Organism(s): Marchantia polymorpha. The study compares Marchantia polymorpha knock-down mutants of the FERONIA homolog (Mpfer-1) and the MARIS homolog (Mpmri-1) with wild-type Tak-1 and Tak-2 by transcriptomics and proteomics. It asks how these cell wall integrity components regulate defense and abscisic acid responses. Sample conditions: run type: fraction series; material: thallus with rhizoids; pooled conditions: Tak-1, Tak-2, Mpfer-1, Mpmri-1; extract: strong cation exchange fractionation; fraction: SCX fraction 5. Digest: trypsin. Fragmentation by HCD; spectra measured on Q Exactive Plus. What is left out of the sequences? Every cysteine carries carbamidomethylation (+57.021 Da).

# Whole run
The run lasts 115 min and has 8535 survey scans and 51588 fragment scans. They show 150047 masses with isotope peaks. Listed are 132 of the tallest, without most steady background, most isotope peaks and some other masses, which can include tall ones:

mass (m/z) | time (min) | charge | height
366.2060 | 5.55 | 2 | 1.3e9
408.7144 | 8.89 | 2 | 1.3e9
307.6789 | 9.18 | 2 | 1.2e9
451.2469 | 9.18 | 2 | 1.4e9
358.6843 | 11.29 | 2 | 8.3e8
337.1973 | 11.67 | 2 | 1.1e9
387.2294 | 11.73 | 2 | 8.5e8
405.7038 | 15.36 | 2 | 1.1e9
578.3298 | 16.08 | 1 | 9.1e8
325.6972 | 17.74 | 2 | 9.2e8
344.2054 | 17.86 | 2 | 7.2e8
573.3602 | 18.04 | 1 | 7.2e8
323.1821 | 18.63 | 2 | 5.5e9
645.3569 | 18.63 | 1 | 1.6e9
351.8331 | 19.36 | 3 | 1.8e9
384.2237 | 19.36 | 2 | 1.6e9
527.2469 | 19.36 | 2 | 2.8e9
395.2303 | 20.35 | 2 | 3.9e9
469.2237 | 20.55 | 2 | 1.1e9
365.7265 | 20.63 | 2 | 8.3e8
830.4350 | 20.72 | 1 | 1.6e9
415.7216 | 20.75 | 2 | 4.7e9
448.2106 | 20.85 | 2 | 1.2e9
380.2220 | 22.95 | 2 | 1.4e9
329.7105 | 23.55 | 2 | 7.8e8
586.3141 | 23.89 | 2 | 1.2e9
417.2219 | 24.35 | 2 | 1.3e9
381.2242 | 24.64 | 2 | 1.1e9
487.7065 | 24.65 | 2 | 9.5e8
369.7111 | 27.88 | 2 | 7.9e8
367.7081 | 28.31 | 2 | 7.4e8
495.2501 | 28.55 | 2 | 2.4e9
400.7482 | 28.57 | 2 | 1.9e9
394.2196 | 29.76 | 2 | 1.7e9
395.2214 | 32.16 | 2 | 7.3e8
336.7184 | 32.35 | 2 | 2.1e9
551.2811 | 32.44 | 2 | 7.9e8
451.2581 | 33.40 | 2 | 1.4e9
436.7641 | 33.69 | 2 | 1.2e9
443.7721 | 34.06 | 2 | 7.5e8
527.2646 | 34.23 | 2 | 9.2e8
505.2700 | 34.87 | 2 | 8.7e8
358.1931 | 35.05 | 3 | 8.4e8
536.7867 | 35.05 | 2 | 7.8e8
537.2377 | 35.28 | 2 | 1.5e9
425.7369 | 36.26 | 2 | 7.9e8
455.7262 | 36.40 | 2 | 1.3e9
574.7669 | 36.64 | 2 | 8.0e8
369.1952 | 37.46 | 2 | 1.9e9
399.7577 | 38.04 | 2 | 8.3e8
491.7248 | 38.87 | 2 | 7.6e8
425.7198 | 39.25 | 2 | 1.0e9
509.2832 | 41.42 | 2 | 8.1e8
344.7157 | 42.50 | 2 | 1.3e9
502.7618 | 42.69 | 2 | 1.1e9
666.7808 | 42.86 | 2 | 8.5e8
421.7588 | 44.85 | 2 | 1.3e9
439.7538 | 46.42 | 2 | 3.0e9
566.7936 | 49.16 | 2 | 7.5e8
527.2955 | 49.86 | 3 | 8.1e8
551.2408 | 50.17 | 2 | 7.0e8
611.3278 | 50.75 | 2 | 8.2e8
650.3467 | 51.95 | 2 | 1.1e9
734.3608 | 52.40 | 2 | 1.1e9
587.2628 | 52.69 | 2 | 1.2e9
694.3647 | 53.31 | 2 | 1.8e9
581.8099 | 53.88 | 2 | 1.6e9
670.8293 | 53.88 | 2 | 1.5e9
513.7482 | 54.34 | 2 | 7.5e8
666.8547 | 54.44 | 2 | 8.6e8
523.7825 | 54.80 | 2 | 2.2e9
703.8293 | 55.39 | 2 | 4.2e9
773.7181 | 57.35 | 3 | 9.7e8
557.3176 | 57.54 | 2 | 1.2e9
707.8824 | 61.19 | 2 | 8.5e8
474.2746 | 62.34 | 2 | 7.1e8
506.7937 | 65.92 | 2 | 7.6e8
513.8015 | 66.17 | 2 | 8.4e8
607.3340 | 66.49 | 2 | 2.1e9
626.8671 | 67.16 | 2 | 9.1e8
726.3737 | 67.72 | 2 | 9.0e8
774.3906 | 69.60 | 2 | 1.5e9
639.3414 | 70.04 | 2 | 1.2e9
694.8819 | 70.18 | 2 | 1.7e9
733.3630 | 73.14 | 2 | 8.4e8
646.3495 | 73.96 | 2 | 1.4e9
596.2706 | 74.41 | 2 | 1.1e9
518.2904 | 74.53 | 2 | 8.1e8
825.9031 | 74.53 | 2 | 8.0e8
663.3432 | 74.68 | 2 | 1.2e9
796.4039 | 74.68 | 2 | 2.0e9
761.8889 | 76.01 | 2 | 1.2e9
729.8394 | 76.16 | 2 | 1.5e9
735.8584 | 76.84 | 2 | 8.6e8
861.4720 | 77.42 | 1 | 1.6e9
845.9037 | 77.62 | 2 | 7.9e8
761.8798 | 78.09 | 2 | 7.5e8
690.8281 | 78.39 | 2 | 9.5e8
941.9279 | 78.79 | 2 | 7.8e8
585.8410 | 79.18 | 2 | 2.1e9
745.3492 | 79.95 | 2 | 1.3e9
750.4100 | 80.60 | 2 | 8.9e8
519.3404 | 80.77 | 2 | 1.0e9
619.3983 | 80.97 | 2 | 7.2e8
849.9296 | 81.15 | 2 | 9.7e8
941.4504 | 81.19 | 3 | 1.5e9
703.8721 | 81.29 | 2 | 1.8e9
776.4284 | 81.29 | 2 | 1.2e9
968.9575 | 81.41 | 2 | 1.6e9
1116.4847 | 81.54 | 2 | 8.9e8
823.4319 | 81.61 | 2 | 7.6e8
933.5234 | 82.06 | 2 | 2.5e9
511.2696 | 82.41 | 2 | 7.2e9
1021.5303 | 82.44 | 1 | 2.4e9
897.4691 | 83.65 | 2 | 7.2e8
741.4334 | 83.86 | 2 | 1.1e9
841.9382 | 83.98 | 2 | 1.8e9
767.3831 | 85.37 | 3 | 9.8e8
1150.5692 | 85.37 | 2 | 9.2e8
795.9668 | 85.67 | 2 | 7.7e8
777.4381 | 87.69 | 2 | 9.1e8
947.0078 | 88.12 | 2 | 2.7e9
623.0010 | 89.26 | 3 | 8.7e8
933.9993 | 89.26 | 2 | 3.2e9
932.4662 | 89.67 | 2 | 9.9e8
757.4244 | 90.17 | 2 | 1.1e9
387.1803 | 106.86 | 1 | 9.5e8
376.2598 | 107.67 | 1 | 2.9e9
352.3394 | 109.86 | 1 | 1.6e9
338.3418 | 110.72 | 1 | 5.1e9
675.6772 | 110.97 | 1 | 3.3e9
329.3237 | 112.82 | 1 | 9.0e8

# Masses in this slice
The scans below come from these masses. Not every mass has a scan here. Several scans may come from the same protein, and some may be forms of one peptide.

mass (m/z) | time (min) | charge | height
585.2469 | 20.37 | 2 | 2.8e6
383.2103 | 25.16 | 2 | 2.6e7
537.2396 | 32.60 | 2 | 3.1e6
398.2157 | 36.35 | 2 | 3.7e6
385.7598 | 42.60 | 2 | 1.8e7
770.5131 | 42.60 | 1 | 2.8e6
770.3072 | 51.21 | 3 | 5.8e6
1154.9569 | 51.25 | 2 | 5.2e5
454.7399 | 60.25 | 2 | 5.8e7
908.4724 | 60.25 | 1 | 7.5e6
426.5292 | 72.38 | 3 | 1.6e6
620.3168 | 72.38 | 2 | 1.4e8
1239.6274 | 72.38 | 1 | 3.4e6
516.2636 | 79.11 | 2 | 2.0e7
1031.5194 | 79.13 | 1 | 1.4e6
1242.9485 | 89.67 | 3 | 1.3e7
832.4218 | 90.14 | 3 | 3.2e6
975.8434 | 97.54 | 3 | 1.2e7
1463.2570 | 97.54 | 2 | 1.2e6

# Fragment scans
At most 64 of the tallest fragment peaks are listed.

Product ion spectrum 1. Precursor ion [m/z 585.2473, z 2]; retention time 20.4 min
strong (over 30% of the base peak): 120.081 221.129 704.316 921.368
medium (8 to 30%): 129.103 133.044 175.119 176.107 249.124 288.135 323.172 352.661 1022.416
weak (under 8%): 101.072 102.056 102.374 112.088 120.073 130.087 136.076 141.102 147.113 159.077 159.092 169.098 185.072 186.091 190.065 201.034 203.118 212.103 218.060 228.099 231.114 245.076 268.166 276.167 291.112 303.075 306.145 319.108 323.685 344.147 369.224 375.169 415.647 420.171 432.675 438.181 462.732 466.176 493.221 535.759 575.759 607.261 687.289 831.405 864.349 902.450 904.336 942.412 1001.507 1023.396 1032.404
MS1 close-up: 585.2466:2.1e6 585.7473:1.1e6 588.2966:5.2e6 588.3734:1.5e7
Likeliest peptide: FTGCPNGCTR 0.99
Ion assignments: 112.088 (Imm-R-NH3), 120.081 (Imm-F), 133.044 (Imm-C(cam)), 159.077 (int. TG), 175.119 (y1), 190.065 (int. GC-CO), 212.103 (int. PN), 218.060 (int. GC), 221.129 (a2), 231.114 (b2-H2O), 249.124 (b2), 276.167 (y2), 288.135 (b3-H2O), 306.145 (b3), 319.108 (int. TGC), 344.147 (y6-NH3^2), 352.661 (y6^2), 432.675 (y7^2), 438.181 (a4), 466.176 (b4), 493.221 (y4), 607.261 (y5), 687.289 (y6-NH3), 704.316 (y6), 864.349 (y7), 904.336 (y8-NH3), 921.368 (y8), 1022.416 (y9)

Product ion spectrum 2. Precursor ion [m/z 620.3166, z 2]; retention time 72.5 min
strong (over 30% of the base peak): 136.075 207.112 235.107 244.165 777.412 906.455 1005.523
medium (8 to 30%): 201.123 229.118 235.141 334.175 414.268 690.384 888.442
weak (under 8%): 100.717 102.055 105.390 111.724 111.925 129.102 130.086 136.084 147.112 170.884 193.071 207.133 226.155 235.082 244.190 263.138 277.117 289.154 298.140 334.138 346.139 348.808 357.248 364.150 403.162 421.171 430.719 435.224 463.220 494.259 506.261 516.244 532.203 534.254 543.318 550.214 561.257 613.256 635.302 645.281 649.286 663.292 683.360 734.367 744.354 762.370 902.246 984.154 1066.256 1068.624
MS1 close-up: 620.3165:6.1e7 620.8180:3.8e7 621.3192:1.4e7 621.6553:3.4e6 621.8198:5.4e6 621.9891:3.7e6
Likeliest peptide: AYVESFEGLPK 0.99
Ion assignments: 102.055 (Imm-E), 129.102 (y1-H2O), 130.086 (y1-NH3), 136.075 (Imm-Y), 147.112 (y1), 201.123 (int. VE-CO), 207.112 (a2), 226.155 (y2-H2O), 229.118 (int. VE), 235.107 (b2), 235.141 (int. YV-CO), 244.165 (y2), 263.138 (int. YV), 277.117 (int. FE), 334.138 (int. FEG), 334.175 (b3), 346.139 (int. ESF-H2O), 357.248 (y3), 364.150 (int. ESF), 414.268 (y4), 421.171 (int. SFEG), 435.224 (a4), 463.220 (b4), 494.259 (y9-H2O^2), 543.318 (y5), 690.384 (y6), 777.412 (y7), 888.442 (y8-H2O), 906.455 (y8), 1005.523 (y9)

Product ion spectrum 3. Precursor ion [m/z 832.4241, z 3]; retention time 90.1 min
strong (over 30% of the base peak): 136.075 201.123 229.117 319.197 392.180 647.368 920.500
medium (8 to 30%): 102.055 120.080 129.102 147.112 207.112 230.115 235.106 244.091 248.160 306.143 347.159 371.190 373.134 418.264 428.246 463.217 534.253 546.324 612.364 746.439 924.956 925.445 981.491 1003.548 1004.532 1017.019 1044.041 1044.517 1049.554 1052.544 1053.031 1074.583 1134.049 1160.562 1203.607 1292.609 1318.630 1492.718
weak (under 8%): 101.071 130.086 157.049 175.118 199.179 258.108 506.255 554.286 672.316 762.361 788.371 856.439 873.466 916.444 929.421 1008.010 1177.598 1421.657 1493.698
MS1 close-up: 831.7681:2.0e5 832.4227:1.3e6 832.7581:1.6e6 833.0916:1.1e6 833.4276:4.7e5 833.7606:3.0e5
Likeliest peptide: DLYAALDKIAEDQESSVTQVATK 0.99
Ion assignments: 101.071 (Imm-Q), 102.055 (Imm-E), 129.102 (y1-H2O), 130.086 (y1-NH3), 136.075 (Imm-Y), 147.112 (y1), 201.123 (a2), 207.112 (int. YA-CO), 229.117 (b2), 235.106 (int. YA), 244.091 (int. DQ), 248.160 (y2), 258.108 (int. QE), 306.143 (int. YAA), 319.197 (y3), 371.190 (int. AALD), 373.134 (int. EDQ), 392.180 (b3), 418.264 (y4), 428.246 (int. ALDK), 463.217 (b4), 534.253 (b5), 546.324 (y5), 647.368 (y6), 746.439 (y7), 762.361 (b7), 788.371 (b14^2), 916.444 (b17-NH3^2), 920.500 (y9), 924.956 (b17^2), 981.491 (y18^2), 1003.548 (b9), 1008.010 (y19-H2O^2), 1017.019 (y19^2), 1044.041 (y20-NH3^2), 1049.554 (y10), 1052.544 (y20^2), 1074.583 (b10), 1160.562 (y11-NH3), 1177.598 (y11), 1203.607 (b11), 1292.609 (y12), 1318.630 (b12), 1421.657 (y13), 1492.718 (y14)

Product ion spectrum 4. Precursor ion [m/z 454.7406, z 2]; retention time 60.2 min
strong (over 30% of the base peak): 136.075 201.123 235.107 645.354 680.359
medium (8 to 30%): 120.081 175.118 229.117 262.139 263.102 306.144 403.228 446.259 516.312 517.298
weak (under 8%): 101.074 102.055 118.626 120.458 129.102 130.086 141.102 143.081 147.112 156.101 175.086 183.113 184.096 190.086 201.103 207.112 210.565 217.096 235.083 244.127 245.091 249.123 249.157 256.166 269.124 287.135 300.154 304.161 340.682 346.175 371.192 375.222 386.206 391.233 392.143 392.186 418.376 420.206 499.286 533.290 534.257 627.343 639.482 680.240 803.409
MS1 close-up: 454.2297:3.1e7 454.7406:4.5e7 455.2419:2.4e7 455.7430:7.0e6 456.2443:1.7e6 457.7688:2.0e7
Against scan 3, the neutral mass is about 1586.78 Da lighter. Shared peaks include that scan's b2, b3, b5 and y1.
Likeliest peptide: DLYAALDK 0.99
Ion assignments: 129.102 (y1-H2O), 130.086 (y1-NH3), 136.075 (Imm-Y), 143.081 (int. AA), 147.112 (y1), 201.123 (a2), 207.112 (int. YA-CO), 229.117 (b2), 235.107 (int. YA), 244.127 (y2-H2O), 256.166 (int. AAL), 262.139 (y2), 300.154 (int. ALD), 306.144 (int. YAA), 340.682 (y6^2), 371.192 (int. AALD), 375.222 (y3), 392.186 (b3), 446.259 (y4), 499.286 (y5-H2O), 517.298 (y5), 534.257 (b5), 680.359 (y6)
Likely also present: DFELVER (2+), giving 175.118 (y1), 263.102 (b2), 304.161 (y2), 392.143 (b3), 403.228 (y3), 516.312 (y4), 645.354 (y5)

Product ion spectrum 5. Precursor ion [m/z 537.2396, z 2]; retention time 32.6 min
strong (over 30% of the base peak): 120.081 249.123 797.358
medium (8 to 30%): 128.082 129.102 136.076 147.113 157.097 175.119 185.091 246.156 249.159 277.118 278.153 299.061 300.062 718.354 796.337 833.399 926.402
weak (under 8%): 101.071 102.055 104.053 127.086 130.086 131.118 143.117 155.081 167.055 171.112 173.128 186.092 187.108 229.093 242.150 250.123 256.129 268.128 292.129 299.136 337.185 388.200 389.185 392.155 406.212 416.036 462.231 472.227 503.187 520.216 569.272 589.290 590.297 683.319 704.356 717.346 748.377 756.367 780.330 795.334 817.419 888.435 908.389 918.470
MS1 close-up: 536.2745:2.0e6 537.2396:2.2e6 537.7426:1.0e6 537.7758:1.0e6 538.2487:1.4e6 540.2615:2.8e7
Likeliest peptide: FENNYQMK 0.99
Ion assignments: 101.071 (Imm-Q), 102.055 (Imm-E), 104.053 (Imm-M), 120.081 (Imm-F), 129.102 (y1-H2O), 130.086 (y1-NH3), 136.076 (Imm-Y), 147.113 (y1), 229.093 (int. NN), 249.123 (a2), 277.118 (b2), 278.153 (y2), 292.129 (int. YQ), 388.200 (y3-H2O), 389.185 (y3-NH3), 392.155 (int. NNY), 406.212 (y3), 520.216 (int. NNYQ), 569.272 (y4), 683.319 (y5), 780.330 (y6-NH3), 797.358 (y6), 908.389 (y7-H2O), 926.402 (y7)

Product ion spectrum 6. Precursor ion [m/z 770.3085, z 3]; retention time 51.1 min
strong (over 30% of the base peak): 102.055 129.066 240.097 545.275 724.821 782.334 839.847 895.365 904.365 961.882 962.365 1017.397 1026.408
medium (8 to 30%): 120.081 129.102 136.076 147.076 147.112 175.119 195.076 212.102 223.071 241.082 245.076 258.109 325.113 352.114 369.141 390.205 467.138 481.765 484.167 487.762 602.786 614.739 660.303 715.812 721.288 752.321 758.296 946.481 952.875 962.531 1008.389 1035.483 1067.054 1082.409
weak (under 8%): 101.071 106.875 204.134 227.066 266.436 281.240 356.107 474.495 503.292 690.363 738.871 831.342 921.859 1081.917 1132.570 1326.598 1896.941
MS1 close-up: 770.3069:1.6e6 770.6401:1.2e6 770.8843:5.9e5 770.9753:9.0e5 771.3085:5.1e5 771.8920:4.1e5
Likeliest peptide: EQEDEDDEDDDREWISQR 0.99
Ion assignments: 101.071 (Imm-Q), 102.055 (a1), 175.119 (y1), 227.066 (int. ED-H2O), 240.097 (b2-H2O), 241.082 (b2-NH3), 245.076 (int. ED), 258.109 (b2), 369.141 (b3-H2O), 390.205 (y3), 484.167 (b4-H2O), 487.762 (y7^2), 503.292 (y4), 545.275 (y8^2), 602.786 (y9^2), 660.303 (y10^2), 715.812 (y11-H2O^2), 724.821 (y11^2), 782.334 (y12^2), 831.342 (y13-NH3^2), 839.847 (y13^2), 895.365 (y14-H2O^2), 904.365 (y14^2), 952.875 (y15-H2O^2), 961.882 (y15^2), 1017.397 (y16-H2O^2), 1026.408 (y16^2), 1081.917 (y17-NH3^2)

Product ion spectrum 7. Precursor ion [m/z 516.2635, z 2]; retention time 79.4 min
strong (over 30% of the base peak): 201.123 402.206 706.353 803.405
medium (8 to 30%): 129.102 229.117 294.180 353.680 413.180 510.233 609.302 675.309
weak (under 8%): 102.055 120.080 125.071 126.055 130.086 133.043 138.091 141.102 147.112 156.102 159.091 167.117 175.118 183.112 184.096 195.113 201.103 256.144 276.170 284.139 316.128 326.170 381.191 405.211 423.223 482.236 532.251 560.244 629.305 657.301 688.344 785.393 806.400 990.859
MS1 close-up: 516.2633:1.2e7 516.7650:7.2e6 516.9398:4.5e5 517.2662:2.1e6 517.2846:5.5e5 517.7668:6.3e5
Likeliest peptide: DLPPWEFK 0.99
Ion assignments: 102.055 (Imm-E), 120.080 (Imm-F), 129.102 (y1-H2O), 130.086 (y1-NH3), 147.112 (y1), 159.091 (Imm-W), 167.117 (int. PP-CO), 195.113 (int. PP), 201.123 (a2), 229.117 (b2), 256.144 (int. PW-CO), 276.170 (y2-H2O), 284.139 (int. PW), 294.180 (y2), 316.128 (int. WE), 326.170 (b3), 353.680 (y5^2), 381.191 (int. PPW), 402.206 (y6^2), 405.211 (b4-H2O), 413.180 (int. PWE), 423.223 (b4), 510.233 (int. PPWE), 560.244 (int. PWEF), 609.302 (b5), 657.301 (int. PPWEF), 688.344 (y5-H2O), 706.353 (y5), 785.393 (y6-H2O), 803.405 (y6)

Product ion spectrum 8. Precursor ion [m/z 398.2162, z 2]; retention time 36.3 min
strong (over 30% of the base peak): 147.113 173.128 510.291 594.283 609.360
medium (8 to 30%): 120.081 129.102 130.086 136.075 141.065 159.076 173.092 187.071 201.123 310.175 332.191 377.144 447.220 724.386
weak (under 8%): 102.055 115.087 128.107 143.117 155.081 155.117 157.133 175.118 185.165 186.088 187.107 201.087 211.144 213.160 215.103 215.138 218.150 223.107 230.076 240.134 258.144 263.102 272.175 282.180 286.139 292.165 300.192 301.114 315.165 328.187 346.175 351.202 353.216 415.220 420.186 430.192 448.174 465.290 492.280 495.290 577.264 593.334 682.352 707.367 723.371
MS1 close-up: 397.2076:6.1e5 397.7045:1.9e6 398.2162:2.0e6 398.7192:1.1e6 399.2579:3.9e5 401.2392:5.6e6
Likeliest peptide: ADVLSYK 0.98
Ion assignments: 129.102 (y1-H2O), 130.086 (y1-NH3), 136.075 (Imm-Y), 147.113 (y1), 159.076 (a2), 187.071 (b2), 258.144 (a3), 282.180 (int. VLS-H2O), 286.139 (b3), 292.165 (y2-H2O), 300.192 (int. VLS), 310.175 (y2), 328.187 (int. DVL), 415.220 (int. DVLS), 492.280 (y4-H2O), 510.291 (y4), 609.360 (y5), 724.386 (y6)

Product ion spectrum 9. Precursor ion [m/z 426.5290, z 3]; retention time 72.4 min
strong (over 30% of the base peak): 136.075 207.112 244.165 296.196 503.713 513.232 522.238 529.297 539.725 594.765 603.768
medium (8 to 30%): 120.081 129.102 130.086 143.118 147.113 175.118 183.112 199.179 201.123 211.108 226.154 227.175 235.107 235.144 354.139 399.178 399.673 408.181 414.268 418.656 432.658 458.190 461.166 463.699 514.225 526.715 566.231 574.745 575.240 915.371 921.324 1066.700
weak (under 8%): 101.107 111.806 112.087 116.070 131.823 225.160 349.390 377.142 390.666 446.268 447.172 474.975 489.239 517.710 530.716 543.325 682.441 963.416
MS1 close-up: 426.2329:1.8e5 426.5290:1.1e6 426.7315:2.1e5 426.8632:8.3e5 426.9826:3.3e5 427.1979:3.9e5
Relative to scan 2, this peptide measures about 37.95 Da heavier. Recurring here: that scan's b2, y1, y2 and y4.
Likeliest peptide: AYVESFEGLPK, carrying a calcium ion in place of two protons (+37.947 Da) at an undetermined site 0.90
Ion assignments: 101.107 (Imm-K), 120.081 (Imm-F), 129.102 (y1-H2O), 130.086 (y1-NH3), 136.075 (Imm-Y), 147.113 (y1), 207.112 (a2), 226.154 (y2-H2O), 235.107 (b2), 244.165 (y2), 399.178 (y7-H2O^2), 399.673 (y7-NH3^2), 408.181 (y7^2), 414.268 (y4), 463.699 (y8-H2O^2), 513.232 (y9-H2O^2), 522.238 (y9^2), 594.765 (y10-H2O^2), 603.768 (y10^2), 921.324 (b8)

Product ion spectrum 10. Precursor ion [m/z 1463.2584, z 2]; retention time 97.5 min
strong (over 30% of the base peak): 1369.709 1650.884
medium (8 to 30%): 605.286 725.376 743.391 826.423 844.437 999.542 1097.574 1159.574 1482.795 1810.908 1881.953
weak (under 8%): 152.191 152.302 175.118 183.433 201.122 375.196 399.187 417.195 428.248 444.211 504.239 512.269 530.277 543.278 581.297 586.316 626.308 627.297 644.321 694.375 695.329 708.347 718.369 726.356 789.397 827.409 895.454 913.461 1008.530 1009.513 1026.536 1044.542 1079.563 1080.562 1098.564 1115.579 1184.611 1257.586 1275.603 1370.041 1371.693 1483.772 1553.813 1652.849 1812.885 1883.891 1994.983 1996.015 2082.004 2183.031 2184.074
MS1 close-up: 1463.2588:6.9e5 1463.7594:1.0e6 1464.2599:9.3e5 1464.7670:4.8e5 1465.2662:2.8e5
Likeliest peptide: SIDTLNVTSLACPALPLCPLAITEAER 0.99
Ion assignments: 175.118 (y1), 201.122 (b2), 375.196 (y3), 399.187 (b4-H2O), 417.195 (b4), 428.248 (int. TLNV), 504.239 (y4), 512.269 (b5-H2O), 530.277 (b5), 605.286 (y5), 626.308 (b6-H2O), 627.297 (b6-NH3), 644.321 (b6), 718.369 (y6), 725.376 (b7-H2O), 726.356 (b7-NH3), 743.391 (b7), 789.397 (y7), 826.423 (b8-H2O), 827.409 (b8-NH3), 844.437 (b8), 913.461 (b9-H2O), 999.542 (y9), 1026.536 (b10-H2O), 1044.542 (b10), 1097.574 (b11-H2O), 1098.564 (b11-NH3), 1115.579 (b11), 1159.574 (y10), 1275.603 (b12), 1369.709 (y12), 1482.795 (y13), 1553.813 (y14), 1650.884 (y15), 1810.908 (y16), 1881.953 (y17)

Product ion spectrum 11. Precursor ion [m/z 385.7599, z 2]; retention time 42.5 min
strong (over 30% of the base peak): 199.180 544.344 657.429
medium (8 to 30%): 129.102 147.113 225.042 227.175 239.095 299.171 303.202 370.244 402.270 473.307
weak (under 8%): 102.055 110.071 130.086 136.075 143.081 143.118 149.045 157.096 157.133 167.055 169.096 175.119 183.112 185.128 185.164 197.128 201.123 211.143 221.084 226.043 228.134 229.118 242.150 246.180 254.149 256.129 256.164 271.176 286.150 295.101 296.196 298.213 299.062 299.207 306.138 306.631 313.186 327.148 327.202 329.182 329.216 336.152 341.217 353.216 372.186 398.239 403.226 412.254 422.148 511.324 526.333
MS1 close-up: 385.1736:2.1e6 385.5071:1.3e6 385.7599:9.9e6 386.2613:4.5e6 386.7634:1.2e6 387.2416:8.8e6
Likeliest peptide: ILAAVGVK 0.99
Ion assignments: 129.102 (y1-H2O), 130.086 (y1-NH3), 143.081 (int. AA), 147.113 (y1), 157.096 (int. VG), 157.133 (int. LA-CO), 185.128 (int. LA), 199.180 (a2), 227.175 (b2), 228.134 (int. AVG), 242.150 (int. AAV), 246.180 (y2), 256.164 (int. LAA), 298.213 (b3), 299.171 (int. AAVG), 303.202 (y3), 327.202 (int. AVGV), 329.216 (y7^2), 402.270 (y4), 473.307 (y5), 544.344 (y6), 657.429 (y7)

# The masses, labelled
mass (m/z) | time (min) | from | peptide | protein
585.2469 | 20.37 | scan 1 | FTGCPNGCTR | assimilatory sulfite reductase (ferredoxin) (A0A176W3K7)
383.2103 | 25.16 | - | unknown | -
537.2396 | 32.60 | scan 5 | FENNYQMK | Uncharacterized protein (A0A176WQE4)
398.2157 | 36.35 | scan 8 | ADVLSYK | Uncharacterized protein (A0A176WQE4)
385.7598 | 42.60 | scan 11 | ILAAVGVK | assimilatory sulfite reductase (ferredoxin) (A0A176W3K7)
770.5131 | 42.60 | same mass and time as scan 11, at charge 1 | ILAAVGVK | assimilatory sulfite reductase (ferredoxin) (A0A176W3K7)
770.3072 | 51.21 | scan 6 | EQEDEDDEDDDREWISQR | Uncharacterized protein (A0A176WQE4)
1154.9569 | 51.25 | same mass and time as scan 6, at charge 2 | EQEDEDDEDDDREWISQR | Uncharacterized protein (A0A176WQE4)
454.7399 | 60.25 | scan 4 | DLYAALDK | assimilatory sulfite reductase (ferredoxin) (A0A176W3K7)
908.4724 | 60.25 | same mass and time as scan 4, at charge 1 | DLYAALDK | assimilatory sulfite reductase (ferredoxin) (A0A176W3K7)
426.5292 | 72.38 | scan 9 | AYVESFEGLPK and a calcium ion in place of two protons (+37.947 Da), position not fixed by the fragments | assimilatory sulfite reductase (ferredoxin) (A0A176W3K7)
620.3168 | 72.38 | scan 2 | AYVESFEGLPK | assimilatory sulfite reductase (ferredoxin) (A0A176W3K7)
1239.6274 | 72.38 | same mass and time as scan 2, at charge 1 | AYVESFEGLPK | assimilatory sulfite reductase (ferredoxin) (A0A176W3K7)
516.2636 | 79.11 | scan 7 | DLPPWEFK | assimilatory sulfite reductase (ferredoxin) (A0A176W3K7)
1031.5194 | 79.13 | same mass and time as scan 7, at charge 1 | DLPPWEFK | assimilatory sulfite reductase (ferredoxin) (A0A176W3K7)
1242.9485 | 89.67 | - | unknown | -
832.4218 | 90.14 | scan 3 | DLYAALDKIAEDQESSVTQVATK | assimilatory sulfite reductase (ferredoxin) (A0A176W3K7)
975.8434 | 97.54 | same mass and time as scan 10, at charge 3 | SIDTLNVTSLACPALPLCPLAITEAER | assimilatory sulfite reductase (ferredoxin) (A0A176W3K7)
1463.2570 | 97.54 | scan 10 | SIDTLNVTSLACPALPLCPLAITEAER | assimilatory sulfite reductase (ferredoxin) (A0A176W3K7)

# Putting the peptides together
- Scans 1, 2, 3, 4, 7, 9, 10 and 11: 7 peptides of assimilatory sulfite reductase (ferredoxin) (AXG93_2520s1130, A0A176W3K7). These scans cover residues 519-526, 593-600, 604-630, 658-667, 745-755 and 769-791 of its 804 residues.
- Scans 5, 6 and 8: 3 peptides of Uncharacterized protein (AXG93_3253s1090, A0A176WQE4). These scans cover residues 56-62, 108-125 and 191-198 of its 623 residues.